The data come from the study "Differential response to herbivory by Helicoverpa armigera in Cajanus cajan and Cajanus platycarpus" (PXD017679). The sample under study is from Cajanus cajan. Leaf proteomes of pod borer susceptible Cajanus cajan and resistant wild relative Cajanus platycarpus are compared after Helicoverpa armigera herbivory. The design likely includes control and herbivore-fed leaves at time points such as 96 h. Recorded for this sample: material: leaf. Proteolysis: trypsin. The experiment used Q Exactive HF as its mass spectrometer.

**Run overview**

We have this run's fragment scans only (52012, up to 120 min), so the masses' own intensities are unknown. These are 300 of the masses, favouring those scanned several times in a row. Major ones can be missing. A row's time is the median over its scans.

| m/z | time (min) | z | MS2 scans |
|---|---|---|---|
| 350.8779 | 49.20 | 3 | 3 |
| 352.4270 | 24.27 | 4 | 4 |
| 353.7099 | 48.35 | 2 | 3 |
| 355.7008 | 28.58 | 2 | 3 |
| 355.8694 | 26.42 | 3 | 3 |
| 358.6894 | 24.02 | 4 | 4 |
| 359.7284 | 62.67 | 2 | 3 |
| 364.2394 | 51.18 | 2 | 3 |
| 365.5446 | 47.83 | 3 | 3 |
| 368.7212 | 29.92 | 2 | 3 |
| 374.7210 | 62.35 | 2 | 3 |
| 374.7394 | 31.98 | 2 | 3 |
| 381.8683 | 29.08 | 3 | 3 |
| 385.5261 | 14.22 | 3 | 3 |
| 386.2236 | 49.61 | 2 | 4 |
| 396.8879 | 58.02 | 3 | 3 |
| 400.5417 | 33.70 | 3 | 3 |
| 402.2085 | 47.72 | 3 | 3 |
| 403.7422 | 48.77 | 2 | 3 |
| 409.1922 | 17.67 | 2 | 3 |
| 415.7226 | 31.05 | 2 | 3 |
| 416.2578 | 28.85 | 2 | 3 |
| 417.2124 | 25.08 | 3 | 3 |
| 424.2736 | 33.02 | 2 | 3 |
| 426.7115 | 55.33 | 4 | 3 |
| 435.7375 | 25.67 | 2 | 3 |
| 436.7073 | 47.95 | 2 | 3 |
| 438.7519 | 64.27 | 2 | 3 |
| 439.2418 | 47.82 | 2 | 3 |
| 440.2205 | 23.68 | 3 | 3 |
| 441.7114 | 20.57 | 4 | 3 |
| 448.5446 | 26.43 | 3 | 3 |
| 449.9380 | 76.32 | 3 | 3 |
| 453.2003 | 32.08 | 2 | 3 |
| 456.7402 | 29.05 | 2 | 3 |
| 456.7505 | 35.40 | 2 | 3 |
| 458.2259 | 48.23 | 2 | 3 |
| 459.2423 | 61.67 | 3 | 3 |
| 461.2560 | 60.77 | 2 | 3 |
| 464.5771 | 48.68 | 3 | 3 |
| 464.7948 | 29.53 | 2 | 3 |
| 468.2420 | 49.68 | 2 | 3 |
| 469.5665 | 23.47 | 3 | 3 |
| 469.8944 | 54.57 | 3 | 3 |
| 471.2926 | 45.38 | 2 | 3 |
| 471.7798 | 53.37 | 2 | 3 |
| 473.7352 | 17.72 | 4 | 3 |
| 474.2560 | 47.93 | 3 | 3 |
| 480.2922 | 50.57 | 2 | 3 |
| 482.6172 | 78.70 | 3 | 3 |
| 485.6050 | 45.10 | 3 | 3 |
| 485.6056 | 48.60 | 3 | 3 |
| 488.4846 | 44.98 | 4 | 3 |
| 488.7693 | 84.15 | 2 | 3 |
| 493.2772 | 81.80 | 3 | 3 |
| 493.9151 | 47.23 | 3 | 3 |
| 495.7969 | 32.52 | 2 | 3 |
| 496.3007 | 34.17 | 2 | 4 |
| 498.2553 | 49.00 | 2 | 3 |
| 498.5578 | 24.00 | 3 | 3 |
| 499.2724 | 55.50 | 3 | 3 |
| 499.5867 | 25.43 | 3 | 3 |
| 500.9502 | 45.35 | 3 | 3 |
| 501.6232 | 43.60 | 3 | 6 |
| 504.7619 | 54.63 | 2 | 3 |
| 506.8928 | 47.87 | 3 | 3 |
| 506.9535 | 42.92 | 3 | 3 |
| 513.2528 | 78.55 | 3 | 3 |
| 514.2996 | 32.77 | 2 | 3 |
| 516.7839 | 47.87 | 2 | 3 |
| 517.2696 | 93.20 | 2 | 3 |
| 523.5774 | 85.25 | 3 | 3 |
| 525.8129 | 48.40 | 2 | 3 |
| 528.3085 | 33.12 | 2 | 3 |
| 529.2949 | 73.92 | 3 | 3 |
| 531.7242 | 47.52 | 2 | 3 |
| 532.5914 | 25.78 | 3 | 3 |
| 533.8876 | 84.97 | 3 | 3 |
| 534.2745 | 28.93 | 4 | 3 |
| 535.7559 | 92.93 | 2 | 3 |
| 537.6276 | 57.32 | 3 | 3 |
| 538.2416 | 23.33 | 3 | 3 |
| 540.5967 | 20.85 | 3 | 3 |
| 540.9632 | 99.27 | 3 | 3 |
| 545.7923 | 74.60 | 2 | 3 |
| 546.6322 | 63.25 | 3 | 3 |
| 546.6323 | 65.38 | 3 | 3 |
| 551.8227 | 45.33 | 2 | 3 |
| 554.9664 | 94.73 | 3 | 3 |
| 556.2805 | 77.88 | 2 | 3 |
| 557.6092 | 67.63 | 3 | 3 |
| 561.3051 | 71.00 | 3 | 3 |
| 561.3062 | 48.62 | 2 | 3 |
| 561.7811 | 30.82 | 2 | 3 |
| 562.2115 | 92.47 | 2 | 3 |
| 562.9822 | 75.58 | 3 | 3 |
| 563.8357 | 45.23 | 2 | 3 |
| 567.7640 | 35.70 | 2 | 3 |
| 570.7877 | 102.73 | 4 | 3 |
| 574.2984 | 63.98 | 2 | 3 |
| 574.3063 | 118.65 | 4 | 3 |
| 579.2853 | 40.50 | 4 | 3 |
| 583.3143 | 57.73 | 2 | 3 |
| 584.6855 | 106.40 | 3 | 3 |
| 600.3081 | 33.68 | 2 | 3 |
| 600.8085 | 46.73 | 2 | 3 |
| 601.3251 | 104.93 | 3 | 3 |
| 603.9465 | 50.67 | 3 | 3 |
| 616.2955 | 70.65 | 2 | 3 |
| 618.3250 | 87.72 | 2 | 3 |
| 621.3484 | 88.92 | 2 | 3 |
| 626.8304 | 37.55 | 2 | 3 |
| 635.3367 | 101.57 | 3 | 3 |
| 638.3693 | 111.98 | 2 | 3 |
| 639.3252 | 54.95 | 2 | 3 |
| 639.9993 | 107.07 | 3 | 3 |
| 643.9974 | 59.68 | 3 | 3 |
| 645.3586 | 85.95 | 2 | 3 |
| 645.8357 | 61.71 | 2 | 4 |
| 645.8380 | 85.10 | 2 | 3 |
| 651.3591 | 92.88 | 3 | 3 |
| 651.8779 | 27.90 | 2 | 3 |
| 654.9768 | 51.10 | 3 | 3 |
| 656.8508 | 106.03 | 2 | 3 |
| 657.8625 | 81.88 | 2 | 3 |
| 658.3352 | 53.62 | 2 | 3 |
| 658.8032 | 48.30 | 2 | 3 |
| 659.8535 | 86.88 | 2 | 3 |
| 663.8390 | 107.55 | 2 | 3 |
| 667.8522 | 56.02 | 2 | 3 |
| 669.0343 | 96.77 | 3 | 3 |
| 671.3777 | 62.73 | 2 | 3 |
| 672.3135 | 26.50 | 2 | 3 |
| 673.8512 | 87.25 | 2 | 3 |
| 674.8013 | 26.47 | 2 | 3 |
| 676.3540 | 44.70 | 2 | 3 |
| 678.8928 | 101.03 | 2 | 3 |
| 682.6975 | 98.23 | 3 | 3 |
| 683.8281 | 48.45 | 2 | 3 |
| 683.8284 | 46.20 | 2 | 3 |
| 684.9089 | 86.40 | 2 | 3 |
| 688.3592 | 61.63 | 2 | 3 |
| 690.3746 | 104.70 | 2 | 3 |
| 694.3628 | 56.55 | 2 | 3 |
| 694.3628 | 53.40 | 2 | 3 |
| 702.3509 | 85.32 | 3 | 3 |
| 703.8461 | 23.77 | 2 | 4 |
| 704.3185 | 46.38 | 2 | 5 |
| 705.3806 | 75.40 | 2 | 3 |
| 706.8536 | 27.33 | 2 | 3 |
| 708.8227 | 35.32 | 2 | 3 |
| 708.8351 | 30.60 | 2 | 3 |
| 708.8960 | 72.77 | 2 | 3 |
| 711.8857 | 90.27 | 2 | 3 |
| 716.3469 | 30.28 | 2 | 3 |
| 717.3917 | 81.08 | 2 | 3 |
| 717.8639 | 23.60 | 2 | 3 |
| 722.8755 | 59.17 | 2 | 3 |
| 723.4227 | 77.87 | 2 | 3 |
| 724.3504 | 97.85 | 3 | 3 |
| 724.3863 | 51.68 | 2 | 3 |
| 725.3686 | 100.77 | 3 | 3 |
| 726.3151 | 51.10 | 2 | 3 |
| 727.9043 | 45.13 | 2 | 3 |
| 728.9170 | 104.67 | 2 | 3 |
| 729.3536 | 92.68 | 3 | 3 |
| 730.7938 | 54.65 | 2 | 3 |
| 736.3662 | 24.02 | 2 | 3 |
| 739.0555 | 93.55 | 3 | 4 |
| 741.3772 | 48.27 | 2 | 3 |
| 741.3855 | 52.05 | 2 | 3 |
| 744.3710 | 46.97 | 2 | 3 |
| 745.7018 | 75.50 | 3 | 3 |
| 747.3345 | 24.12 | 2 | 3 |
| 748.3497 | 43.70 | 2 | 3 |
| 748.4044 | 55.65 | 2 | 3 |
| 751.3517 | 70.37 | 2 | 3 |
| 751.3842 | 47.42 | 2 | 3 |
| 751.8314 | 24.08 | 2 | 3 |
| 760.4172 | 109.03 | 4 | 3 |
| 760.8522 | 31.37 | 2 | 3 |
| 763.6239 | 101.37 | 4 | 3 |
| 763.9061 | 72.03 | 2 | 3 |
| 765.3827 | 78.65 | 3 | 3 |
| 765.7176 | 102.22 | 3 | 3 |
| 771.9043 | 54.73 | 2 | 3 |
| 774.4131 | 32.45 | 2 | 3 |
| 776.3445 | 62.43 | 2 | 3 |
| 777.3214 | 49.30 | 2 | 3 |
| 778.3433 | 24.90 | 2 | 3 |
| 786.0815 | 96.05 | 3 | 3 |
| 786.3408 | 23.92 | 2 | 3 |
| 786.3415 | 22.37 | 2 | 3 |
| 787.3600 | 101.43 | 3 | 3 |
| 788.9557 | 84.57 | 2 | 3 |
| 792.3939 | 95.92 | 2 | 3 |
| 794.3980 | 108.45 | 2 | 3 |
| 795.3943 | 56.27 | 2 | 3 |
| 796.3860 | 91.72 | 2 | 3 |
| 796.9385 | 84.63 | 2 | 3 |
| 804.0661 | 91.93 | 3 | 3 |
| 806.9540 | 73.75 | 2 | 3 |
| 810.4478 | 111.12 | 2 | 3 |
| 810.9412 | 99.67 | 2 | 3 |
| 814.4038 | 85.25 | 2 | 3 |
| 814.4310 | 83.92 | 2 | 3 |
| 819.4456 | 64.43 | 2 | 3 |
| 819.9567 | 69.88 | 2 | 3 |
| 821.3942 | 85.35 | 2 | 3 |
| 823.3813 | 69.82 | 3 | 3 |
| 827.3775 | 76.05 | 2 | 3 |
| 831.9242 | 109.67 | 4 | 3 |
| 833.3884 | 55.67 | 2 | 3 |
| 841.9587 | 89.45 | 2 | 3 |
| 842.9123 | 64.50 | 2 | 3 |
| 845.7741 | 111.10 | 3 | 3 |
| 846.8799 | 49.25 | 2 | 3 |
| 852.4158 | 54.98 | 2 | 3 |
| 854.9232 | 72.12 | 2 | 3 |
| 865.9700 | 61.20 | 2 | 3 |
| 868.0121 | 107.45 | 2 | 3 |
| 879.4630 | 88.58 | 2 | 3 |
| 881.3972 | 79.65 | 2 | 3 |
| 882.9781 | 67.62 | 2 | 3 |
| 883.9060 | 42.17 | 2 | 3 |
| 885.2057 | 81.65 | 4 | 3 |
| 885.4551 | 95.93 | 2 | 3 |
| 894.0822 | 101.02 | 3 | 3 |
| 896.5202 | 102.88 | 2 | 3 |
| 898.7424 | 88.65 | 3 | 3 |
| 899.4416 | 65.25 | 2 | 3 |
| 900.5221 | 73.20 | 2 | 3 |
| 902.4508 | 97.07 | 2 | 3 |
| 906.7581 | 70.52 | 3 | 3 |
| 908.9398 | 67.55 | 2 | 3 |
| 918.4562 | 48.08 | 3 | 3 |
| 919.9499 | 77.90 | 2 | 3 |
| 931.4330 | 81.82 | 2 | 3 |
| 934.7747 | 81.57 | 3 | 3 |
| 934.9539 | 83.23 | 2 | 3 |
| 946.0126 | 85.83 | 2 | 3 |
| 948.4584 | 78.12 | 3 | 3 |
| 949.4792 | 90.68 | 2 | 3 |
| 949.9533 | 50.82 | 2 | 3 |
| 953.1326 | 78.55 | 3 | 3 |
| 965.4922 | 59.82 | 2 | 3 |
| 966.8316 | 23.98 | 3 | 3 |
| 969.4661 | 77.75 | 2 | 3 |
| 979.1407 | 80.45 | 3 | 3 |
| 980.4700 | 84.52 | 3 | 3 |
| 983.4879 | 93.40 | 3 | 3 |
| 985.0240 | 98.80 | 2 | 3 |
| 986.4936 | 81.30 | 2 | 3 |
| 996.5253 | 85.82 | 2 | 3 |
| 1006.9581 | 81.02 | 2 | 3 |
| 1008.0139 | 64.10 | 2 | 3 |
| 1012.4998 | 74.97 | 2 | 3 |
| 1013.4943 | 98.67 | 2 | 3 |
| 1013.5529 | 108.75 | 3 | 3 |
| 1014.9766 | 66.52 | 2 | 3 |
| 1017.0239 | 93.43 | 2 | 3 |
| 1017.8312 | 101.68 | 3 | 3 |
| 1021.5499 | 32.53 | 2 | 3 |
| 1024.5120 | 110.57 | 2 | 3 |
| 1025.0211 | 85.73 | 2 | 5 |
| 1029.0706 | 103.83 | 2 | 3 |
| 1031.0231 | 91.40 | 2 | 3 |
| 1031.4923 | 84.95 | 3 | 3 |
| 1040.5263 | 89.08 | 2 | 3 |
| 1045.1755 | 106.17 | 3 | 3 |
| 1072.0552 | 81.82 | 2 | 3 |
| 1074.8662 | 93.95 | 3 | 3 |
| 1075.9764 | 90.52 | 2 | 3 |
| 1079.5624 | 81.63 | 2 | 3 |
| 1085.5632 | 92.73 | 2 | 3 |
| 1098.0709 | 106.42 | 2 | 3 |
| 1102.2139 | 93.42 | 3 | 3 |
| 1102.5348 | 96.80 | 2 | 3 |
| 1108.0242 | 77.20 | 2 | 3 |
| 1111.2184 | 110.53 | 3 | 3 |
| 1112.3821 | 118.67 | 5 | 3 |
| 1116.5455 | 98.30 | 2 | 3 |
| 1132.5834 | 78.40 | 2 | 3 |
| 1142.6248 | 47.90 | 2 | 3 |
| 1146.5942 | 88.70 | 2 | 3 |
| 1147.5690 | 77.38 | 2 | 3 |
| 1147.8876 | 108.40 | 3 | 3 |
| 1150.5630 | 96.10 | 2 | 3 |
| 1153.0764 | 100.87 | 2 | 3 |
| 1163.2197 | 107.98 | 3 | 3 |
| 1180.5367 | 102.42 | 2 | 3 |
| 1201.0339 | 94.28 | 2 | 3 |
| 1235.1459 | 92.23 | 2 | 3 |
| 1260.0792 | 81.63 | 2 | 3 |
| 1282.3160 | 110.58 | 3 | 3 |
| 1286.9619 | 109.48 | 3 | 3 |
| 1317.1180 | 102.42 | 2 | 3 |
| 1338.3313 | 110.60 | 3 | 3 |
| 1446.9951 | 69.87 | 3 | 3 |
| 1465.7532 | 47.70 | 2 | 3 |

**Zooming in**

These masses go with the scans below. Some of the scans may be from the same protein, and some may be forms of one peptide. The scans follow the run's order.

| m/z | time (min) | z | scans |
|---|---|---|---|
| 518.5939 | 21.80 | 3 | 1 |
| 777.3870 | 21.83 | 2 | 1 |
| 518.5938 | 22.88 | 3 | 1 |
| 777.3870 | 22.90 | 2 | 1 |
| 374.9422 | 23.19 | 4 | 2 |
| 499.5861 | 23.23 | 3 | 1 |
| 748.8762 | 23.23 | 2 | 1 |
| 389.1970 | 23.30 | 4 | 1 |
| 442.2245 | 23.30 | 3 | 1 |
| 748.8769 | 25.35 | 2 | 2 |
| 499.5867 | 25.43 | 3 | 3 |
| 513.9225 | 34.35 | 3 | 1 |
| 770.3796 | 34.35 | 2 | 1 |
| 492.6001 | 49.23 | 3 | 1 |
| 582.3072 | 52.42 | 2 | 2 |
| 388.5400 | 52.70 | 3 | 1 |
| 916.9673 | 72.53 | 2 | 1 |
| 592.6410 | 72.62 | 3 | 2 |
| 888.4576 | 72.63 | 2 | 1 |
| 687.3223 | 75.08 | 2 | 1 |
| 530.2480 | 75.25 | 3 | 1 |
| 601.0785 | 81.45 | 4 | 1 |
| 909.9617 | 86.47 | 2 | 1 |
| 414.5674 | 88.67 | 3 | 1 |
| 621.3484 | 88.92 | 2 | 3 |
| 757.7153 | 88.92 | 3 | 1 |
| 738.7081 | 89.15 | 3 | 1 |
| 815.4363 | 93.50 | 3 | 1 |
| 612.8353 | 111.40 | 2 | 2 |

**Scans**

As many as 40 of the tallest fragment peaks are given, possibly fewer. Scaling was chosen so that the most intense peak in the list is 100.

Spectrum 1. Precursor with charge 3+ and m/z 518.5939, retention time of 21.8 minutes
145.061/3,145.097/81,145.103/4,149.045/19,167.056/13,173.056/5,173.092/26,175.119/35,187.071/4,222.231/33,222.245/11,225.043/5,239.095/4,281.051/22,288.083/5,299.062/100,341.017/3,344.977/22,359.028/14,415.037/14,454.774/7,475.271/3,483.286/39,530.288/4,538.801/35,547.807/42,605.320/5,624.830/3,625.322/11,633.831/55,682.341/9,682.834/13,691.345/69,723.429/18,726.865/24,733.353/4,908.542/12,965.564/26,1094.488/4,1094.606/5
Match: TADGDEGGKH(cam)QLIR (70%)
Protein: a variant or close relative of 23 kDa subunit of oxygen evolving system of photosystem II (KK1_035549, A0A151RKE1), if the peptide is right
Identified fragments: {"145.061": "int DG-CO", "145.097": "a2", "173.056": "int DG", "173.092": "b2", "175.119": "y1", "187.071": "int AD", "288.083": "int DGD", "454.774": "y7++", "483.286": "y8++", "538.801": "y9-H2O++", "547.807": "y9++", "605.320": "y10++", "624.830": "y11-H2O++", "625.322": "y11-NH3++", "633.831": "y11++", "682.341": "y12-H2O++", "682.834": "y12-NH3++", "691.345": "y12++", "723.429": "y5", "726.865": "y13++", "908.542": "y7", "965.564": "y8", "1094.606": "y9"}

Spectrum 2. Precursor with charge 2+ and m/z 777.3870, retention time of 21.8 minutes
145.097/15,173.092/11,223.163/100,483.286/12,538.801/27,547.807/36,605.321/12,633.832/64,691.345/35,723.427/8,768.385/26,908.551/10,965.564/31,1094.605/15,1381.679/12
Match: TADGDEGGKH(cam)QLIR (65%)
Protein: a variant or close relative of 23 kDa subunit of oxygen evolving system of photosystem II (KK1_035549, A0A151RKE1), if the peptide is right
Identified fragments: {"145.097": "a2", "173.092": "b2", "483.286": "y8++", "538.801": "y9-H2O++", "547.807": "y9++", "605.321": "y10++", "633.832": "y11++", "691.345": "y12++", "723.427": "y5", "768.385": "prec-H2O++", "908.551": "y7", "965.564": "y8", "1094.605": "y9", "1381.679": "y12"}

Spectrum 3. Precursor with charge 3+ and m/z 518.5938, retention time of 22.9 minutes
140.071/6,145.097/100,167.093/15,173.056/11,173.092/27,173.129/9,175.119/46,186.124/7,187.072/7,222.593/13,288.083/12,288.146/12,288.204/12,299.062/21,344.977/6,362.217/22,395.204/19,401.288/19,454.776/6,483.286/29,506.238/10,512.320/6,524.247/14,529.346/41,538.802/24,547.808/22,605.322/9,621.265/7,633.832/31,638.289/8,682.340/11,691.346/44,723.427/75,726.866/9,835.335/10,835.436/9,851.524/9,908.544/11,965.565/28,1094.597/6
Match: TADGDEGGKH(cam)QLIR (90%)
Protein: a variant or close relative of 23 kDa subunit of oxygen evolving system of photosystem II (KK1_035549, A0A151RKE1)
Identified fragments: {"145.097": "a2", "173.056": "int DG", "173.092": "b2", "175.119": "y1", "186.124": "int GK", "187.072": "int AD", "288.083": "int DGD", "288.204": "y2", "362.217": "y5++", "401.288": "y3", "454.776": "y7++", "483.286": "y8++", "512.320": "y4-NH3", "529.346": "y4", "538.802": "y9-H2O++", "547.808": "y9++", "605.322": "y10++", "633.832": "y11++", "682.340": "y12-H2O++", "691.346": "y12++", "723.427": "y5", "726.866": "y13++", "851.524": "y6", "908.544": "y7", "965.565": "y8"}

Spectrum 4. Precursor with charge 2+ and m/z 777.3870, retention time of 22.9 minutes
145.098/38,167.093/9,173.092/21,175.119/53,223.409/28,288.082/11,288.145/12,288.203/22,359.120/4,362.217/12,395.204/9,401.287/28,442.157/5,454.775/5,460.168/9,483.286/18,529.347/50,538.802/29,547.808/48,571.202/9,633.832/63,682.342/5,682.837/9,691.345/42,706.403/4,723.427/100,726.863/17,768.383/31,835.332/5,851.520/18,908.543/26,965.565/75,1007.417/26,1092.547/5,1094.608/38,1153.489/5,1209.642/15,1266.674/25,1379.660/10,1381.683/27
Same neutral mass as scan 3, at another charge and at about the same time. Shared peaks include that scan's y7, y7++, y8, y8++, y9++, y11++, y12++ and y13++.
Match: TADGDEGGKH(cam)QLIR (90%)
Protein: a variant or close relative of 23 kDa subunit of oxygen evolving system of photosystem II (KK1_035549, A0A151RKE1)
Identified fragments: {"145.098": "a2", "173.092": "b2", "175.119": "y1", "288.082": "int DGD", "288.203": "y2", "359.120": "int ADGD", "401.287": "y3", "442.157": "b5-H2O", "454.775": "y7++", "460.168": "b5", "483.286": "y8++", "529.347": "y4", "538.802": "y9-H2O++", "547.808": "y9++", "571.202": "b6-H2O", "633.832": "y11++", "682.342": "y12-H2O++", "682.837": "y12-NH3++", "691.345": "y12++", "706.403": "y5-NH3", "723.427": "y5", "726.863": "y13++", "768.383": "prec-H2O++", "851.520": "y6", "908.543": "y7", "965.565": "y8", "1007.417": "b10-H2O", "1094.608": "y9", "1153.489": "b11", "1209.642": "y10", "1379.660": "b13", "1381.683": "y12"}

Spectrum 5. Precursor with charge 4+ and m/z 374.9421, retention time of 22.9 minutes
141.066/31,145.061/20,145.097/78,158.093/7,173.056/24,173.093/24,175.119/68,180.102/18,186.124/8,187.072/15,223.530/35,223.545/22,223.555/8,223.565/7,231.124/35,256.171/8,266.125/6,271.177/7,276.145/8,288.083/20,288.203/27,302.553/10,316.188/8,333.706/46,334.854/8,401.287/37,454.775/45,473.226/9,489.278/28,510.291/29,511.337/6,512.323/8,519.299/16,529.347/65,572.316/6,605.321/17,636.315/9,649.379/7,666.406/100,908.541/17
Against scan 4, the neutral mass is about 57.02 Da lighter. Shared peaks include scan 4's b2, y1, y2, y3 and y4. Shifted by that mass, divided by the ion's charge: that scan's y5 to 666.406, y8 to 908.541, y8++ to 454.775, y9++ to 519.299, y11++ to 605.321.
Match: TADGDEGGKHQLIR (99%)
Protein: a variant or close relative of 23 kDa subunit of oxygen evolving system of photosystem II (KK1_035549, A0A151RKE1)
Identified fragments: {"145.061": "int DG-CO", "145.097": "a2", "158.093": "y1-NH3", "173.056": "int DG", "173.093": "b2", "175.119": "y1", "186.124": "int GK", "187.072": "int AD", "266.125": "int HQ", "271.177": "y2-NH3", "288.083": "int DGD", "288.203": "y2", "333.706": "y5++", "401.287": "y3", "454.775": "y8++", "510.291": "y9-H2O++", "511.337": "y4-H2O", "512.323": "y4-NH3", "519.299": "y9++", "529.347": "y4", "605.321": "y11++", "649.379": "y5-NH3", "666.406": "y5", "908.541": "y8"}

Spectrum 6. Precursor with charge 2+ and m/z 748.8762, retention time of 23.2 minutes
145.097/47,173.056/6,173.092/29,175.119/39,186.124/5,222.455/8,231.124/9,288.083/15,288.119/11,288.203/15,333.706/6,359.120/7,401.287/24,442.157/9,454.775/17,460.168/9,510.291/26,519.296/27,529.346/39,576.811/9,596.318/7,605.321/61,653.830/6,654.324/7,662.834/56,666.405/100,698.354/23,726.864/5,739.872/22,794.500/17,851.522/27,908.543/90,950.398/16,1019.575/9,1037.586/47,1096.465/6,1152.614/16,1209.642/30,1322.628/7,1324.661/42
The same neutral mass as scan 5, at another charge and at about the same time. The peaks in common include that scan's y2, y3, y4, y5, y8, y8++, y9++ and y11++.
Match: TADGDEGGKHQLIR (99%)
Protein: a variant or close relative of 23 kDa subunit of oxygen evolving system of photosystem II (KK1_035549, A0A151RKE1)
Identified fragments: {"145.097": "a2", "173.056": "int DG", "173.092": "b2", "175.119": "y1", "186.124": "int GK", "288.083": "int DGD", "288.119": "b3", "288.203": "y2", "359.120": "int ADGD", "401.287": "y3", "442.157": "b5-H2O", "454.775": "y8++", "460.168": "b5", "510.291": "y9-H2O++", "519.296": "y9++", "529.346": "y4", "576.811": "y10++", "596.318": "y11-H2O++", "605.321": "y11++", "653.830": "y12-H2O++", "654.324": "y12-NH3++", "662.834": "y12++", "666.405": "y5", "698.354": "y13++", "739.872": "prec-H2O++", "794.500": "y6", "851.522": "y7", "908.543": "y8", "950.398": "b10-H2O", "1019.575": "y9-H2O", "1037.586": "y9", "1096.465": "b11", "1152.614": "y10", "1209.642": "y11", "1322.628": "b13", "1324.661": "y12"}

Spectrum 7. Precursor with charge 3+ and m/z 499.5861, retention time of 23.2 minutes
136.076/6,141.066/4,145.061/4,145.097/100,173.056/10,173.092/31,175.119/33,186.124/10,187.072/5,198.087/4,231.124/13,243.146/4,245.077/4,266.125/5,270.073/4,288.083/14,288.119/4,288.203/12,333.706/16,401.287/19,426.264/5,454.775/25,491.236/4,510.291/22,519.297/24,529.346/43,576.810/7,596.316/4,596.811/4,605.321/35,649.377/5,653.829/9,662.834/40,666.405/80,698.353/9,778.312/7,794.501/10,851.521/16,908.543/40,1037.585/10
Same neutral mass as scan 6, at another charge and at about the same time. Shared peaks include that scan's y8, y8++, y9, y9++, y10++, y11++, y12++ and y13++.
Match: TADGDEGGKHQLIR (99%)
Protein: a variant or close relative of 23 kDa subunit of oxygen evolving system of photosystem II (KK1_035549, A0A151RKE1)
Identified fragments: {"145.061": "int DG-CO", "145.097": "a2", "173.056": "int DG", "173.092": "b2", "175.119": "y1", "186.124": "int GK", "187.072": "int AD", "243.146": "int GGK", "245.077": "int DE", "266.125": "int HQ", "288.083": "int DGD", "288.119": "b3", "288.203": "y2", "333.706": "y5++", "401.287": "y3", "426.264": "y7++", "454.775": "y8++", "510.291": "y9-H2O++", "519.297": "y9++", "529.346": "y4", "576.810": "y10++", "596.316": "y11-H2O++", "596.811": "y11-NH3++", "605.321": "y11++", "649.377": "y5-NH3", "653.829": "y12-H2O++", "662.834": "y12++", "666.405": "y5", "698.353": "y13++", "794.501": "y6", "851.521": "y7", "908.543": "y8", "1037.585": "y9"}

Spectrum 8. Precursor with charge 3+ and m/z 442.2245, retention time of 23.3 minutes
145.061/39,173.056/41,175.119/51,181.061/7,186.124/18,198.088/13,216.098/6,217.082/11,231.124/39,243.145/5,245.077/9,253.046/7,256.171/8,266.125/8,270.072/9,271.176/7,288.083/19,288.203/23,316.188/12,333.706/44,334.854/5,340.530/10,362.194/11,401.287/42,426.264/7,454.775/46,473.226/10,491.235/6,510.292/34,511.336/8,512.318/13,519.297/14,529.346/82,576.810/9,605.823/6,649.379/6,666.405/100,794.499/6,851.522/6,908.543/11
Against scan 7, the neutral mass is about 172.08 Da lighter. Recurring here: scan 7's y5++, y6, y7, y7++, y8, y8++, y9++ and y10++.
Match: DGDEGGKHQLIR (99%)
Protein: a variant or close relative of 23 kDa subunit of oxygen evolving system of photosystem II (KK1_035549, A0A151RKE1)
Identified fragments: {"145.061": "a2", "173.056": "b2", "175.119": "y1", "186.124": "int GK", "217.082": "int DE-CO", "243.145": "int GGK", "245.077": "int DE", "266.125": "int HQ", "270.072": "b3-H2O", "271.176": "y2-NH3", "288.083": "b3", "288.203": "y2", "333.706": "y5++", "401.287": "y3", "426.264": "y7++", "454.775": "y8++", "510.292": "y9-H2O++", "511.336": "y4-H2O", "512.318": "y4-NH3", "519.297": "y9++", "529.346": "y4", "576.810": "y10++", "649.379": "y5-NH3", "666.405": "y5", "794.499": "y6", "851.522": "y7", "908.543": "y8"}

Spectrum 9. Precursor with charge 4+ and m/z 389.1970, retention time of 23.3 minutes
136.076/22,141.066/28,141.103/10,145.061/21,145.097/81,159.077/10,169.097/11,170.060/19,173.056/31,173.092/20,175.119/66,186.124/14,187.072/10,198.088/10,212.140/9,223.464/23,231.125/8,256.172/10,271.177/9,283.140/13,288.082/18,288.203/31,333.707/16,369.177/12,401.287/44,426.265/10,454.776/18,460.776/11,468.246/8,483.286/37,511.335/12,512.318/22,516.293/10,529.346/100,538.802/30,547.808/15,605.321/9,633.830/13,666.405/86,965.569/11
The same neutral mass as scan 4, at another charge and at about the same time. A modification may sit on another residue here, which would move the fragments between the two sites. The peaks in common include scan 4's y2, y3, y4, y7++, y8, y8++, y9++ and y11++.
Match: TADGDEGGK(cam)HQLIR (90%)
Protein: a variant or close relative of 23 kDa subunit of oxygen evolving system of photosystem II (KK1_035549, A0A151RKE1)
Identified fragments: {"145.061": "int DG-CO", "145.097": "a2", "159.077": "int AD-CO", "173.056": "int DG", "173.092": "b2", "175.119": "y1", "187.072": "int AD", "271.177": "y2-NH3", "288.082": "int DGD", "288.203": "y2", "333.707": "y5++", "401.287": "y3", "426.265": "y6++", "454.776": "y7++", "483.286": "y8++", "511.335": "y4-H2O", "512.318": "y4-NH3", "529.346": "y4", "538.802": "y9-H2O++", "547.808": "y9++", "605.321": "y10++", "633.830": "y11++", "666.405": "y5", "965.569": "y8"}

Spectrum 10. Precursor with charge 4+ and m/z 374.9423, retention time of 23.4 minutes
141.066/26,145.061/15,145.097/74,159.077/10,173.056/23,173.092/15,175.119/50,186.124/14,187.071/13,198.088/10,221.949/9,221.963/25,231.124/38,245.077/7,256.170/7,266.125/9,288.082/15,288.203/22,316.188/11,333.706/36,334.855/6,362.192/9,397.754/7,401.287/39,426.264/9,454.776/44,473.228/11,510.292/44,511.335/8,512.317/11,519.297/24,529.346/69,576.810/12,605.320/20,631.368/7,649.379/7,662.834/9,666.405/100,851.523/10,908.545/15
Same precursor as scan 5. Shared peaks include scan 5's y3, y4, y5, y5++, y8, y8++, y9++ and y11++.
Match: TADGDEGGKHQLIR (99%)
Protein: a variant or close relative of 23 kDa subunit of oxygen evolving system of photosystem II (KK1_035549, A0A151RKE1)
Identified fragments: {"145.061": "int DG-CO", "145.097": "a2", "159.077": "int AD-CO", "173.056": "int DG", "173.092": "b2", "175.119": "y1", "186.124": "int GK", "187.071": "int AD", "245.077": "int DE", "266.125": "int HQ", "288.082": "int DGD", "288.203": "y2", "333.706": "y5++", "397.754": "y6++", "401.287": "y3", "426.264": "y7++", "454.776": "y8++", "510.292": "y9-H2O++", "511.335": "y4-H2O", "512.317": "y4-NH3", "519.297": "y9++", "529.346": "y4", "576.810": "y10++", "605.320": "y11++", "649.379": "y5-NH3", "662.834": "y12++", "666.405": "y5", "851.523": "y7", "908.545": "y8"}

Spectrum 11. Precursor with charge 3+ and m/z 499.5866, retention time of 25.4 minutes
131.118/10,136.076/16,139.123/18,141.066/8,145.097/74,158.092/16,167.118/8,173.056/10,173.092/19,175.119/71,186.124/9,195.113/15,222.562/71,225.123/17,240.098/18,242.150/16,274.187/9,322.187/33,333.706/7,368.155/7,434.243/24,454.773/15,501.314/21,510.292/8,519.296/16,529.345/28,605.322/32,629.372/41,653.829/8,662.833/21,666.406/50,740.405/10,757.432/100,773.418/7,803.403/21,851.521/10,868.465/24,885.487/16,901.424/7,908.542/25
Same neutral mass as scan 6, at another charge, but 2 min later. The peaks in common include scan 6's y4, y5, y7, y8, y8++, y9++, y11++ and y12++.
Match: TADGDEGGKHQLIR (99%)
Protein: a variant or close relative of 23 kDa subunit of oxygen evolving system of photosystem II (KK1_035549, A0A151RKE1)
Identified fragments: {"145.097": "a2", "158.092": "y1-NH3", "173.056": "int DG", "173.092": "b2", "175.119": "y1", "186.124": "int GK", "242.150": "int QL", "333.706": "y5++", "454.773": "y8++", "510.292": "y9-H2O++", "519.296": "y9++", "529.345": "y4", "605.322": "y11++", "653.829": "y12-H2O++", "662.833": "y12++", "666.406": "y5", "851.521": "y7", "908.542": "y8"}

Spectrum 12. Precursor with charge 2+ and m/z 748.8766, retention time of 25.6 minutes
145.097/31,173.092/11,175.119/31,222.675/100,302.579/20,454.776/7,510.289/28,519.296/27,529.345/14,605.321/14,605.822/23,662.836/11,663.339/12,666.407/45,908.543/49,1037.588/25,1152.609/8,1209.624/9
Same neutral mass as scan 5, at another charge, but 3 min later. Recurring here: that scan's b2, y1, y4, y5, y8, y8++, y9++ and y11++.
Match: TADGDEGGKHQLIR (99%)
Protein: a variant or close relative of 23 kDa subunit of oxygen evolving system of photosystem II (KK1_035549, A0A151RKE1)
Identified fragments: {"145.097": "a2", "173.092": "b2", "175.119": "y1", "454.776": "y8++", "510.289": "y9-H2O++", "519.296": "y9++", "529.345": "y4", "605.321": "y11++", "662.836": "y12++", "663.339": "y12++ iso1", "666.407": "y5", "908.543": "y8", "1037.588": "y9", "1152.609": "y10", "1209.624": "y11"}

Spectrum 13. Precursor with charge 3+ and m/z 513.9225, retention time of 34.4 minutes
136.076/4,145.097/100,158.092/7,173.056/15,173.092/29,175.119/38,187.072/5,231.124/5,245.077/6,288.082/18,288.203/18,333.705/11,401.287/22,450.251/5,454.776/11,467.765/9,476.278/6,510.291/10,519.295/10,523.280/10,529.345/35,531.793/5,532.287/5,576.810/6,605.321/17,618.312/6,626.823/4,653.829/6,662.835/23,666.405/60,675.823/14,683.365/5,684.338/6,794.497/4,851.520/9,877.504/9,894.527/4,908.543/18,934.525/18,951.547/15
Match: unknown

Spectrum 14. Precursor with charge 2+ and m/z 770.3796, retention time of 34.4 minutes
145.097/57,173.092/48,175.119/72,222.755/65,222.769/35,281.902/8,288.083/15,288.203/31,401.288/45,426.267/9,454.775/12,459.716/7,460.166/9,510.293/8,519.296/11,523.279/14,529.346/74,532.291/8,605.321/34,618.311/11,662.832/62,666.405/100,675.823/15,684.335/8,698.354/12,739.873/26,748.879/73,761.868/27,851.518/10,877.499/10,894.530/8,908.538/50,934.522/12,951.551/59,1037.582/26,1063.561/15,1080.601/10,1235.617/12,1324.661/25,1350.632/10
Match: none found

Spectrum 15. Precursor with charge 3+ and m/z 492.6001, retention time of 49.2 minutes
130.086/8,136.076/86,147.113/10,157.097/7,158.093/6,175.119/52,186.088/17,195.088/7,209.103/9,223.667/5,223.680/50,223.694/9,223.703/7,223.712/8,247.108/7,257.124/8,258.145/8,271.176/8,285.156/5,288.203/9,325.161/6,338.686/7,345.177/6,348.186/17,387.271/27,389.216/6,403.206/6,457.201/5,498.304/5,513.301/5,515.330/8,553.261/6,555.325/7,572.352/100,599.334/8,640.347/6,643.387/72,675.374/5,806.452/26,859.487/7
Match: PSKEVEYAGQVLR (99%)
Protein: a variant or close relative of 23 kDa subunit of oxygen evolving system of photosystem II (KK1_035549, A0A151RKE1)
Identified fragments: {"136.076": "imm Y", "157.097": "b3++", "158.093": "y1-NH3", "175.119": "y1", "186.088": "int GQ", "257.124": "int AGQ", "258.145": "int KE", "271.176": "y2-NH3", "285.156": "int GQV", "288.203": "y2", "345.177": "int SKE", "387.271": "y3", "498.304": "y4-NH3", "515.330": "y4", "555.325": "y5-NH3", "572.352": "y5", "643.387": "y6", "806.452": "y7"}

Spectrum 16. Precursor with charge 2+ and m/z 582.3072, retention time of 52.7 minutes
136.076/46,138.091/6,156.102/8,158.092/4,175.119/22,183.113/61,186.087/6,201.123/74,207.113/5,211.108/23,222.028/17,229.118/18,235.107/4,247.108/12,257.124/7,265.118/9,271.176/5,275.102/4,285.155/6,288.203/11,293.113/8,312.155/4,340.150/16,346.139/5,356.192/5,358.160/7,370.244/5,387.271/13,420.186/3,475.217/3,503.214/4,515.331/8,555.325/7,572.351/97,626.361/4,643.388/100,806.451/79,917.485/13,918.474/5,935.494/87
Against scan 15, this peptide measures about 312.18 Da lighter. Shared peaks include scan 15's y1, y2, y3, y4, y5, y6 and y7.
Match: EVEYAGQVLR (99%)
Protein: a variant or close relative of 23 kDa subunit of oxygen evolving system of photosystem II (KK1_035549, A0A151RKE1)
Identified fragments: {"136.076": "imm Y", "158.092": "y1-NH3", "175.119": "y1", "186.087": "int GQ", "201.123": "a2", "207.113": "int YA-CO", "211.108": "b2-H2O", "229.118": "b2", "235.107": "int YA", "257.124": "int AGQ", "265.118": "int EY-CO", "271.176": "y2-NH3", "275.102": "int EY-H2O", "285.155": "int GQV", "288.203": "y2", "293.113": "int EY", "340.150": "b3-H2O", "356.192": "int AGQV", "358.160": "b3", "370.244": "y3-NH3", "387.271": "y3", "420.186": "int YAGQ", "503.214": "b4-H2O", "515.331": "y4", "555.325": "y5-NH3", "572.351": "y5", "626.361": "y6-NH3", "643.388": "y6", "806.451": "y7", "917.485": "y8-H2O", "918.474": "y8-NH3", "935.494": "y8"}

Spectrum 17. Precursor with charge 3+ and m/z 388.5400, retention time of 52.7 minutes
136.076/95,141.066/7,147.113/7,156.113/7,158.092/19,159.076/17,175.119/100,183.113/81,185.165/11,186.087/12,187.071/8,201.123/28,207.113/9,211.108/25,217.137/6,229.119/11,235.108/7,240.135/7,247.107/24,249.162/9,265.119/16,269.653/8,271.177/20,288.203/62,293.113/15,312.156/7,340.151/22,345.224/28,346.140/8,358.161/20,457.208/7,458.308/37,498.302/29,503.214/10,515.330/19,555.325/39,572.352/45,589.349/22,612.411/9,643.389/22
The same neutral mass as scan 16, at another charge and at about the same time. Shared peaks include scan 16's b2, b3, y1, y2, y4, y5 and y6.
Match: EVEYAGQVLR (99%)
Protein: a variant or close relative of 23 kDa subunit of oxygen evolving system of photosystem II (KK1_035549, A0A151RKE1)
Identified fragments: {"136.076": "imm Y", "158.092": "y1-NH3", "175.119": "y1", "186.087": "int GQ", "201.123": "a2", "207.113": "int YA-CO", "211.108": "b2-H2O", "229.119": "b2", "235.108": "int YA", "265.119": "int EY-CO", "271.177": "y2-NH3", "288.203": "y2", "293.113": "int EY", "340.151": "b3-H2O", "358.161": "b3", "498.302": "y4-NH3", "503.214": "b4-H2O", "515.330": "y4", "555.325": "y5-NH3", "572.352": "y5", "643.389": "y6"}

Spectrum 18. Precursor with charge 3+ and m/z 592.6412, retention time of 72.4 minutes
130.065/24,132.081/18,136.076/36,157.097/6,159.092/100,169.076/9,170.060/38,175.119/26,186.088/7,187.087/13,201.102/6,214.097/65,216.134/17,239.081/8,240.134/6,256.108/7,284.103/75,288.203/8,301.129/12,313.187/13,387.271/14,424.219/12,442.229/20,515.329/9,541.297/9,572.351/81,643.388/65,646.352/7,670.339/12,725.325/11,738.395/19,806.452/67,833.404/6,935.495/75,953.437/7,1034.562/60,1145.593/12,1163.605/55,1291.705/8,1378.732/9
Relative to scan 15, this peptide measures about 300.12 Da heavier. The peaks in common include that scan's y1, y2, y3, y4, y5, y6 and y7.
Match: WNPSKEVEYAGQVLR (99%)
Protein: a variant or close relative of 23 kDa subunit of oxygen evolving system of photosystem II (KK1_035549, A0A151RKE1)
Identified fragments: {"136.076": "imm Y", "159.092": "imm W", "175.119": "y1", "186.088": "int GQ", "216.134": "int SK", "284.103": "b2-NH3", "288.203": "y2", "301.129": "b2", "313.187": "int PSK", "387.271": "y3", "442.229": "int PSKE", "515.329": "y4", "541.297": "int PSKEV", "572.351": "y5", "643.388": "y6", "646.352": "y11++", "670.339": "int PSKEVE", "725.325": "b6-NH3", "738.395": "y13++", "806.452": "y7", "935.495": "y8", "953.437": "b8-NH3", "1034.562": "y9", "1145.593": "y10-H2O", "1163.605": "y10", "1291.705": "y11", "1378.732": "y12"}

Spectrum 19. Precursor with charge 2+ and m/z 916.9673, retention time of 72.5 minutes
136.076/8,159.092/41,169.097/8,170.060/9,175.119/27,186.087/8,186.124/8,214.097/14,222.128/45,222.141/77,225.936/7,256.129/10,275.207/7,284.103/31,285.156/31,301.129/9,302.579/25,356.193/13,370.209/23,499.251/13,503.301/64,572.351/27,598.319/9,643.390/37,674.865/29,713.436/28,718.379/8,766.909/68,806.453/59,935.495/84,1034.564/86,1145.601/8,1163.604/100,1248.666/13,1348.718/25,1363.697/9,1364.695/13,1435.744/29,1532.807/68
Relative to scan 18, this peptide measures about 57.02 Da heavier. Recurring here: scan 18's b2, y1, y5, y6, y7, y8, y9 and y10. Shifted by that mass, divided by the ion's charge: scan 18's y11 to 1348.718, y11++ to 674.865, y12 to 1435.744, y13++ to 766.909.
Match: WNPSK(cam)EVEYAGQVLR (90%)
Protein: a variant or close relative of 23 kDa subunit of oxygen evolving system of photosystem II (KK1_035549, A0A151RKE1)
Identified fragments: {"136.076": "imm Y", "159.092": "imm W", "175.119": "y1", "186.087": "int GQ", "284.103": "b2-NH3", "285.156": "int GQV", "301.129": "b2", "356.193": "int AGQV", "370.209": "int PSK(cam)", "499.251": "int PSK(cam)E", "572.351": "y5", "598.319": "int PSK(cam)EV", "643.390": "y6", "674.865": "y11++", "718.379": "y12++", "766.909": "y13++", "806.453": "y7", "935.495": "y8", "1034.564": "y9", "1145.601": "y10-H2O", "1163.604": "y10", "1348.718": "y11", "1435.744": "y12", "1532.807": "y13"}

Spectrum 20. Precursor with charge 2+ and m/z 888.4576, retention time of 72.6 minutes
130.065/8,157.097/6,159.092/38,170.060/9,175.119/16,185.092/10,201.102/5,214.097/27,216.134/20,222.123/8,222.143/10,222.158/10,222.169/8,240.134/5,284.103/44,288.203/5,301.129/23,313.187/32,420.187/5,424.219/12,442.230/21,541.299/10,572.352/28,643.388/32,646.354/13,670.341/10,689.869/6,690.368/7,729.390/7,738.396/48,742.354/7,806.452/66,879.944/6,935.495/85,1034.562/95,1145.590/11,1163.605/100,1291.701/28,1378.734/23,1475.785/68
Same neutral mass as scan 18, in a different charge state and at about the same time. The peaks in common include scan 18's y7, y8, y9, y10, y11, y11++, y12 and y13++.
Match: WNPSKEVEYAGQVLR (99%)
Protein: a variant or close relative of 23 kDa subunit of oxygen evolving system of photosystem II (KK1_035549, A0A151RKE1)
Identified fragments: {"157.097": "int PS-CO", "159.092": "imm W", "175.119": "y1", "185.092": "int PS", "216.134": "int SK", "284.103": "b2-NH3", "288.203": "y2", "301.129": "b2", "313.187": "int PSK", "420.187": "int YAGQ", "442.230": "int PSKE", "541.299": "int PSKEV", "572.352": "y5", "643.388": "y6", "646.354": "y11++", "670.341": "int PSKEVE", "689.869": "y12++", "690.368": "y12++ iso1", "729.390": "y13-H2O++", "738.396": "y13++", "742.354": "b6", "806.452": "y7", "879.944": "prec-NH3++", "935.495": "y8", "1034.562": "y9", "1145.590": "y10-H2O", "1163.605": "y10", "1291.701": "y11", "1378.734": "y12", "1475.785": "y13"}

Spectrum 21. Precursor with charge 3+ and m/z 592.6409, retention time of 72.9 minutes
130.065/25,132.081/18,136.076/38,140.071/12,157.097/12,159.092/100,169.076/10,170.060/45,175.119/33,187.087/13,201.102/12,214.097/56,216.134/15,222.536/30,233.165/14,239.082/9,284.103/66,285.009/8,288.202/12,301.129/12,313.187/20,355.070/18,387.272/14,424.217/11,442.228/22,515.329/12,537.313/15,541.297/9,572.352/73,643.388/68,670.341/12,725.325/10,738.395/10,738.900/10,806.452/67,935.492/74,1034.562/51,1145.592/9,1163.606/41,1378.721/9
Same neutral mass as scan 20, in a different charge state and at about the same time. The peaks in common include that scan's y5, y6, y7, y8, y9, y10, y12 and y13++.
Match: WNPSKEVEYAGQVLR (99%)
Protein: a variant or close relative of 23 kDa subunit of oxygen evolving system of photosystem II (KK1_035549, A0A151RKE1)
Identified fragments: {"136.076": "imm Y", "159.092": "imm W", "175.119": "y1", "216.134": "int SK", "284.103": "b2-NH3", "288.202": "y2", "301.129": "b2", "313.187": "int PSK", "387.272": "y3", "442.228": "int PSKE", "515.329": "y4", "541.297": "int PSKEV", "572.352": "y5", "643.388": "y6", "670.341": "int PSKEVE", "725.325": "b6-NH3", "738.395": "y13++", "738.900": "y13++ iso1", "806.452": "y7", "935.492": "y8", "1034.562": "y9", "1145.592": "y10-H2O", "1163.606": "y10", "1378.721": "y12"}

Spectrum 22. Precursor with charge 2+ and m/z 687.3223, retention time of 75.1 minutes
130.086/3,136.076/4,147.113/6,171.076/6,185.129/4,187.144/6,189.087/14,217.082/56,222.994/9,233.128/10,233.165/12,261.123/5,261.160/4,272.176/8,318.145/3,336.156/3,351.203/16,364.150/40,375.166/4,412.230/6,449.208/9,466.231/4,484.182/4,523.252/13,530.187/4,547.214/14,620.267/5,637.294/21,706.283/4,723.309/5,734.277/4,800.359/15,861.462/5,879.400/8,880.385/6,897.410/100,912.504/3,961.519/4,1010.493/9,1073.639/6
Match: TDFLPYNGDGFK (99%)
Protein: a variant or close relative of 23 kDa subunit of oxygen evolving system of photosystem II (KK1_035549, A0A151RKE1)
Identified fragments: {"130.086": "y1-NH3", "136.076": "imm Y", "147.113": "y1", "189.087": "a2", "217.082": "b2", "233.128": "int PY-CO", "233.165": "int FL-CO", "261.123": "int PY", "261.160": "int FL", "336.156": "a3", "351.203": "y3", "364.150": "b3", "375.166": "int PYN", "449.208": "y8++", "466.231": "y4", "523.252": "y5", "547.214": "int PYNGD", "620.267": "y6-NH3", "637.294": "y6", "800.359": "y7", "879.400": "y8-H2O", "880.385": "y8-NH3", "897.410": "y8", "1010.493": "y9"}

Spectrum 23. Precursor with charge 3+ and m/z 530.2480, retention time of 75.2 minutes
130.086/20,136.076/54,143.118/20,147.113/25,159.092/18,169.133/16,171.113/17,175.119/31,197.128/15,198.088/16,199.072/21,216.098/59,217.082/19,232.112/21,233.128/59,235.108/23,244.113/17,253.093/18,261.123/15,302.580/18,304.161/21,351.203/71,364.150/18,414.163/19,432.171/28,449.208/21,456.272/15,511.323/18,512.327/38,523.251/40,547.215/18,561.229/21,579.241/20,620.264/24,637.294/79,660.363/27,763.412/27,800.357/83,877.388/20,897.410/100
Against scan 22, this peptide measures about 215.09 Da heavier. Recurring here: that scan's y1, y3, y5, y6, y7, y8 and y8++. Moved by the same mass: that scan's b2 to 432.171 (b4 here), b3 to 579.241 (b5 here).
Match: TNTDFLPYNGDGFK (99%)
Protein: a variant or close relative of 23 kDa subunit of oxygen evolving system of photosystem II (KK1_035549, A0A151RKE1)
Identified fragments: {"130.086": "y1-NH3", "136.076": "imm Y", "147.113": "y1", "198.088": "b2-H2O", "199.072": "b2-NH3", "216.098": "b2", "217.082": "int TD", "233.128": "int PY-CO", "261.123": "int PY", "351.203": "y3", "364.150": "int TDF", "414.163": "b4-H2O", "432.171": "b4", "449.208": "y8++", "523.251": "y5", "547.215": "int PYNGD", "561.229": "b5-H2O", "579.241": "b5", "620.264": "y6-NH3", "637.294": "y6", "800.357": "y7", "897.410": "y8"}

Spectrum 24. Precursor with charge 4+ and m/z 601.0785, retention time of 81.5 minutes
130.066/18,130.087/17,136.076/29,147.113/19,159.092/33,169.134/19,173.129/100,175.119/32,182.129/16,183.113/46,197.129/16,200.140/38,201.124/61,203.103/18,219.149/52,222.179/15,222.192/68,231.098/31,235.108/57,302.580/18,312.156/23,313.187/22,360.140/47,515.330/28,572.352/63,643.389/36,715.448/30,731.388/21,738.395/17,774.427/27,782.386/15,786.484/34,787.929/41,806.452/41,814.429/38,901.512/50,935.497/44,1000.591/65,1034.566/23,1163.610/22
Against scan 19, this peptide measures about 568.36 Da heavier. Shared peaks include that scan's y1, y5, y6, y7, y8, y9 and y10.
Match: LSIPSKWNPSKEVEYAGQVLR (99%)
Protein: a variant or close relative of 23 kDa subunit of oxygen evolving system of photosystem II (KK1_035549, A0A151RKE1)
Identified fragments: {"136.076": "imm Y", "159.092": "imm W", "173.129": "a2", "175.119": "y1", "183.113": "b2-H2O", "201.124": "b2", "235.108": "int YA", "313.187": "int PSK", "515.330": "y4", "572.352": "y5", "643.389": "y6", "738.395": "y13++", "806.452": "y7", "935.497": "y8", "1034.566": "y9", "1163.610": "y10"}

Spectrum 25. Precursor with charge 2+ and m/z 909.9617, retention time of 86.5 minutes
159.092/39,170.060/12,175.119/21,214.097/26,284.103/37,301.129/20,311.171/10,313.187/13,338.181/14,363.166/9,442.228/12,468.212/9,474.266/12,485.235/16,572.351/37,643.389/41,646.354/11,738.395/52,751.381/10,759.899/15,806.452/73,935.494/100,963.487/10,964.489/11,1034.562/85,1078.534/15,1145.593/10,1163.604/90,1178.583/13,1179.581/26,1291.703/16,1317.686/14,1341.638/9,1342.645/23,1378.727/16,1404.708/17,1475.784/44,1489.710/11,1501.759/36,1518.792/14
Match: unknown

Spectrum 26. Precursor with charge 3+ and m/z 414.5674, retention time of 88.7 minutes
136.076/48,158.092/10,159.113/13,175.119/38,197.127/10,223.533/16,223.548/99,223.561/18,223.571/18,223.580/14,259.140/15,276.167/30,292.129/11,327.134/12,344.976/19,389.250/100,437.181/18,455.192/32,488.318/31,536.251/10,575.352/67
Match: QYYVLSVLTR (99%)
Protein: a variant or close relative of 23 kDa subunit of oxygen evolving system of photosystem II (KK1_035549, A0A151RKE1)
Identified fragments: {"136.076": "imm Y", "158.092": "y1-NH3", "175.119": "y1", "259.140": "y2-NH3", "276.167": "y2", "292.129": "b2", "327.134": "int YY", "389.250": "y3", "437.181": "b3-H2O", "455.192": "b3", "488.318": "y4", "536.251": "b4-H2O", "575.352": "y5"}

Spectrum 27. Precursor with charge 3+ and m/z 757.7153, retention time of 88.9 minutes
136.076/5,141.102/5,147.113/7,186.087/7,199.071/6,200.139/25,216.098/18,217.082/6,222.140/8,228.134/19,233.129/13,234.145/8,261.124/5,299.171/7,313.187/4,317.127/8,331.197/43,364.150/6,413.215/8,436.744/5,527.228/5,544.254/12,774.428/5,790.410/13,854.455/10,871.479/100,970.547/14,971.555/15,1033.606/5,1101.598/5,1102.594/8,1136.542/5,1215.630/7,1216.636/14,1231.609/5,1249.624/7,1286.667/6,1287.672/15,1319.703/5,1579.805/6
Match: TNTDFLPYNGDGFK(cam)LSIPSK (35%)
Protein: a variant or close relative of 23 kDa subunit of oxygen evolving system of photosystem II (KK1_035549, A0A151RKE1), if the peptide is right
Identified fragments: {"136.076": "imm Y", "147.113": "y1", "199.071": "b2-NH3", "216.098": "b2", "234.145": "y2", "313.187": "y3-H2O", "331.197": "y3", "364.150": "int TDF", "790.410": "y14++", "1033.606": "y9", "1319.703": "y12", "1579.805": "y14"}

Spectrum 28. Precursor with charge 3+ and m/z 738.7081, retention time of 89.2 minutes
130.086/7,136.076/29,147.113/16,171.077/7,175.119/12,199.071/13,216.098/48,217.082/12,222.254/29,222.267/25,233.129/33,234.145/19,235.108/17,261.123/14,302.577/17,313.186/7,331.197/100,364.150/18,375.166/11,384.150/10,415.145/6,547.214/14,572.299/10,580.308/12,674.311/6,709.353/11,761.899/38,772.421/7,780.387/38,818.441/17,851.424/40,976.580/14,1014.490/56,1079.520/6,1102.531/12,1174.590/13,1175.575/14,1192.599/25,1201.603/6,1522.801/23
Compared with scan 23, this peptide measures about 625.38 Da heavier. Shared peaks include that scan's b2 and y1. Moved by the same mass, divided by the ion's charge: that scan's y3 to 976.580 (y9 here), y8 to 1522.801 (y14 here), y8++ to 761.899 (y14++ here).
Match: TNTDFLPYNGDGFKLSIPSK (90%)
Protein: a variant or close relative of 23 kDa subunit of oxygen evolving system of photosystem II (KK1_035549, A0A151RKE1)
Identified fragments: {"130.086": "y1-NH3", "136.076": "imm Y", "147.113": "y1", "199.071": "b2-NH3", "216.098": "b2", "217.082": "int TD", "233.129": "int PY-CO", "234.145": "y2", "261.123": "int PY", "313.186": "y3-H2O", "331.197": "y3", "364.150": "int TDF", "375.166": "int PYN", "415.145": "b4-NH3", "547.214": "int PYNGD", "674.311": "b6-H2O", "761.899": "y14++", "818.441": "y15++", "976.580": "y9", "1522.801": "y14"}

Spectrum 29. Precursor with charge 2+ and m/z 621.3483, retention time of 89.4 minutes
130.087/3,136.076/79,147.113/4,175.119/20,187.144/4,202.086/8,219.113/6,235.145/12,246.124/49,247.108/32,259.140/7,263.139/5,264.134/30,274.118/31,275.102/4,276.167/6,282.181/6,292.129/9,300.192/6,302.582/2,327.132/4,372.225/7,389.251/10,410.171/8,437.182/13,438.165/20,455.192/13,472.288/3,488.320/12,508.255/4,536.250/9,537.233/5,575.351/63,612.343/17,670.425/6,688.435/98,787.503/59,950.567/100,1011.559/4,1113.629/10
Same neutral mass as scan 26, at another charge. Recurring here: scan 26's b2, b3, y1, y2, y3, y4 and y5.
Match: QYYVLSVLTR (99%)
Protein: a variant or close relative of 23 kDa subunit of oxygen evolving system of photosystem II (KK1_035549, A0A151RKE1)
Identified fragments: {"136.076": "imm Y", "175.119": "y1", "235.145": "int YV-CO", "259.140": "y2-NH3", "263.139": "int YV", "264.134": "a2", "274.118": "b2-H2O", "275.102": "b2-NH3", "276.167": "y2", "282.181": "int VLS-H2O", "292.129": "b2", "300.192": "int VLS", "327.132": "int YY", "372.225": "y3-NH3", "389.251": "y3", "437.182": "b3-H2O", "438.165": "b3-NH3", "455.192": "b3", "488.320": "y4", "536.250": "b4-H2O", "537.233": "b4-NH3", "575.351": "y5", "612.343": "prec-H2O++", "670.425": "y6-H2O", "688.435": "y6", "787.503": "y7", "950.567": "y8", "1113.629": "y9"}

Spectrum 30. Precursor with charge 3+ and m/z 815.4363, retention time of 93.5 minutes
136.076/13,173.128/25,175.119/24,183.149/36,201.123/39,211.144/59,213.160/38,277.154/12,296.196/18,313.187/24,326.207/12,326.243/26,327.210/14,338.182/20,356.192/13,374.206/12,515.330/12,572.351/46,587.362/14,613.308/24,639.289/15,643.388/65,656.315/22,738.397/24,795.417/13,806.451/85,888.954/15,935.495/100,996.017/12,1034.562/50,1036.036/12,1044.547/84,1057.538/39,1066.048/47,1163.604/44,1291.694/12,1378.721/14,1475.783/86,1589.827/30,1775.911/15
Relative to scan 24, the neutral mass is about 43.00 Da heavier. The peaks in common include that scan's y4, y5, y6, y7, y8, y9, y10 and y13++.
Match: LSIPSK(carb)WNPSKEVEYAGQVLR (90%)
Protein: a variant or close relative of 23 kDa subunit of oxygen evolving system of photosystem II (KK1_035549, A0A151RKE1)
Identified fragments: {"136.076": "imm Y", "173.128": "a2", "175.119": "y1", "183.149": "int IP-CO", "201.123": "b2", "211.144": "int IP", "213.160": "int VL", "296.196": "b3-H2O", "313.187": "int PSK", "338.182": "int PSK(carb)-H2O", "356.192": "int PSK(carb)", "515.330": "y4", "572.351": "y5", "643.388": "y6", "656.315": "int PSK(carb)WN", "738.397": "y13++", "795.417": "y14++", "806.451": "y7", "935.495": "y8", "1034.562": "y9", "1057.538": "y18-NH3++", "1066.048": "y18++", "1163.604": "y10", "1291.694": "y11", "1378.721": "y12", "1475.783": "y13", "1589.827": "y14", "1775.911": "y15"}

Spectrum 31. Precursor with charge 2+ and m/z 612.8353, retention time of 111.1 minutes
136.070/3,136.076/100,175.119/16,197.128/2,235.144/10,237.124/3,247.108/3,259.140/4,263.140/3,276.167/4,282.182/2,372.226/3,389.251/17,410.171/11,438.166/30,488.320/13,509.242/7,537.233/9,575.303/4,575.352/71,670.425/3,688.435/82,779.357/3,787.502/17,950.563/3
Against scan 26, the neutral mass is about 17.02 Da lighter. Recurring here: scan 26's y1, y2, y3, y4 and y5. Moved by the same mass: that scan's b3 to 438.166.
Match: (pyro)-QYYVLSVLTR (99%)
Protein: a variant or close relative of 23 kDa subunit of oxygen evolving system of photosystem II (KK1_035549, A0A151RKE1)
Identified fragments: {"136.076": "imm Y", "175.119": "y1", "235.144": "int YV-CO", "247.108": "a2", "259.140": "y2-NH3", "263.140": "int YV", "276.167": "y2", "372.226": "y3-NH3", "389.251": "y3", "410.171": "a3", "438.166": "b3", "488.320": "y4", "509.242": "a4", "537.233": "b4", "575.352": "y5", "670.425": "y6-H2O", "688.435": "y6", "787.502": "y7", "950.563": "y8"}

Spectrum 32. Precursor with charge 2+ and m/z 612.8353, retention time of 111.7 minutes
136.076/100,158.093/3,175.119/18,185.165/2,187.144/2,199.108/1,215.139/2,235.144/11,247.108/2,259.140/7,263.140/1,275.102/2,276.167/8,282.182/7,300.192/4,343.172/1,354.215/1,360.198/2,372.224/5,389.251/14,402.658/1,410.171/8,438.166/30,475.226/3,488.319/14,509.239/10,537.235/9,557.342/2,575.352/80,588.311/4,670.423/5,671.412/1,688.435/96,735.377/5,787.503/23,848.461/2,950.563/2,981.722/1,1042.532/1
Same precursor as scan 31. Recurring here: that scan's y1, y2, y3, y4, y5, y6, y7 and y8.
Match: (pyro)-QYYVLSVLTR (99%)
Protein: a variant or close relative of 23 kDa subunit of oxygen evolving system of photosystem II (KK1_035549, A0A151RKE1)
Identified fragments: {"136.076": "imm Y", "158.093": "y1-NH3", "175.119": "y1", "187.144": "int LT-CO", "215.139": "int LT", "235.144": "int YV-CO", "247.108": "a2", "259.140": "y2-NH3", "263.140": "int YV", "275.102": "b2", "276.167": "y2", "282.182": "int VLS-H2O", "300.192": "int VLS", "372.224": "y3-NH3", "389.251": "y3", "410.171": "a3", "438.166": "b3", "488.319": "y4", "509.239": "a4", "537.235": "b4", "557.342": "y5-H2O", "575.352": "y5", "670.423": "y6-H2O", "671.412": "y6-NH3", "688.435": "y6", "787.503": "y7", "950.563": "y8"}

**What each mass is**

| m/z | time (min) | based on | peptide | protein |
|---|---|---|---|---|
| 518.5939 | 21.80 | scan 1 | TADGDEGGKH(cam)QLIR (uncertain) | a variant or close relative of 23 kDa subunit of oxygen evolving system of photosystem II (A0A151RKE1), if the peptide is right |
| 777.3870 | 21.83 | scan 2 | TADGDEGGKH(cam)QLIR (uncertain) | a variant or close relative of 23 kDa subunit of oxygen evolving system of photosystem II (A0A151RKE1), if the peptide is right |
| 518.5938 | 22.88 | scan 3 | TADGDEGGKH(cam)QLIR | a variant or close relative of 23 kDa subunit of oxygen evolving system of photosystem II (A0A151RKE1) |
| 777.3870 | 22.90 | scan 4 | TADGDEGGKH(cam)QLIR | a variant or close relative of 23 kDa subunit of oxygen evolving system of photosystem II (A0A151RKE1) |
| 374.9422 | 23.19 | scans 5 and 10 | TADGDEGGKHQLIR | a variant or close relative of 23 kDa subunit of oxygen evolving system of photosystem II (A0A151RKE1) |
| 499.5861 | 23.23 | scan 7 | TADGDEGGKHQLIR | a variant or close relative of 23 kDa subunit of oxygen evolving system of photosystem II (A0A151RKE1) |
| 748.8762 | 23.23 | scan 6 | TADGDEGGKHQLIR | a variant or close relative of 23 kDa subunit of oxygen evolving system of photosystem II (A0A151RKE1) |
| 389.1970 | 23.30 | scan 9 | TADGDEGGK(cam)HQLIR | a variant or close relative of 23 kDa subunit of oxygen evolving system of photosystem II (A0A151RKE1) |
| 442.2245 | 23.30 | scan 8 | DGDEGGKHQLIR | a variant or close relative of 23 kDa subunit of oxygen evolving system of photosystem II (A0A151RKE1) |
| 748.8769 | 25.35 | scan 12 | TADGDEGGKHQLIR | a variant or close relative of 23 kDa subunit of oxygen evolving system of photosystem II (A0A151RKE1) |
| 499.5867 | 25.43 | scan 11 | TADGDEGGKHQLIR | a variant or close relative of 23 kDa subunit of oxygen evolving system of photosystem II (A0A151RKE1) |
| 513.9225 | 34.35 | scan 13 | unassigned | - |
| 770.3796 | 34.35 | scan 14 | unassigned | - |
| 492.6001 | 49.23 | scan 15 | PSKEVEYAGQVLR | a variant or close relative of 23 kDa subunit of oxygen evolving system of photosystem II (A0A151RKE1) |
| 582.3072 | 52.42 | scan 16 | EVEYAGQVLR | a variant or close relative of 23 kDa subunit of oxygen evolving system of photosystem II (A0A151RKE1) |
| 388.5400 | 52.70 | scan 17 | EVEYAGQVLR | a variant or close relative of 23 kDa subunit of oxygen evolving system of photosystem II (A0A151RKE1) |
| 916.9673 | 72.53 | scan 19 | WNPSK(cam)EVEYAGQVLR | a variant or close relative of 23 kDa subunit of oxygen evolving system of photosystem II (A0A151RKE1) |
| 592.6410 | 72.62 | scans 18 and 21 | WNPSKEVEYAGQVLR | a variant or close relative of 23 kDa subunit of oxygen evolving system of photosystem II (A0A151RKE1) |
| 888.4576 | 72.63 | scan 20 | WNPSKEVEYAGQVLR | a variant or close relative of 23 kDa subunit of oxygen evolving system of photosystem II (A0A151RKE1) |
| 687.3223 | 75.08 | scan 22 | TDFLPYNGDGFK | a variant or close relative of 23 kDa subunit of oxygen evolving system of photosystem II (A0A151RKE1) |
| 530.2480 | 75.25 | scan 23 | TNTDFLPYNGDGFK | a variant or close relative of 23 kDa subunit of oxygen evolving system of photosystem II (A0A151RKE1) |
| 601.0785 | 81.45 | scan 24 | LSIPSKWNPSKEVEYAGQVLR | a variant or close relative of 23 kDa subunit of oxygen evolving system of photosystem II (A0A151RKE1) |
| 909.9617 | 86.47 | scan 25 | unassigned | - |
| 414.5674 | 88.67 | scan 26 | QYYVLSVLTR | a variant or close relative of 23 kDa subunit of oxygen evolving system of photosystem II (A0A151RKE1) |
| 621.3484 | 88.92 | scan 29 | QYYVLSVLTR | a variant or close relative of 23 kDa subunit of oxygen evolving system of photosystem II (A0A151RKE1) |
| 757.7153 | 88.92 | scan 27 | TNTDFLPYNGDGFK(cam)LSIPSK (only a guess) | a variant or close relative of 23 kDa subunit of oxygen evolving system of photosystem II (A0A151RKE1), if the peptide is right |
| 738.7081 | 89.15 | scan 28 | TNTDFLPYNGDGFKLSIPSK | a variant or close relative of 23 kDa subunit of oxygen evolving system of photosystem II (A0A151RKE1) |
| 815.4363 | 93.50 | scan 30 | LSIPSK(carb)WNPSKEVEYAGQVLR | a variant or close relative of 23 kDa subunit of oxygen evolving system of photosystem II (A0A151RKE1) |
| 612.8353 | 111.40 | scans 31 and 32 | (pyro)-QYYVLSVLTR | a variant or close relative of 23 kDa subunit of oxygen evolving system of photosystem II (A0A151RKE1) |

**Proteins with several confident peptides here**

- Scans 3, 4, 5, 6, 7, 8, 9, 10, 11, 12, 15, 16, 17, 18, 19, 20, 21, 22, 23, 24, 26, 28, 29, 30, 31 and 32: 10 peptides of 23 kDa subunit of oxygen evolving system of photosystem II (KK1_035549, A0A151RKE1) or of its close relatives. Scans 1, 2 and 27 may belong here too.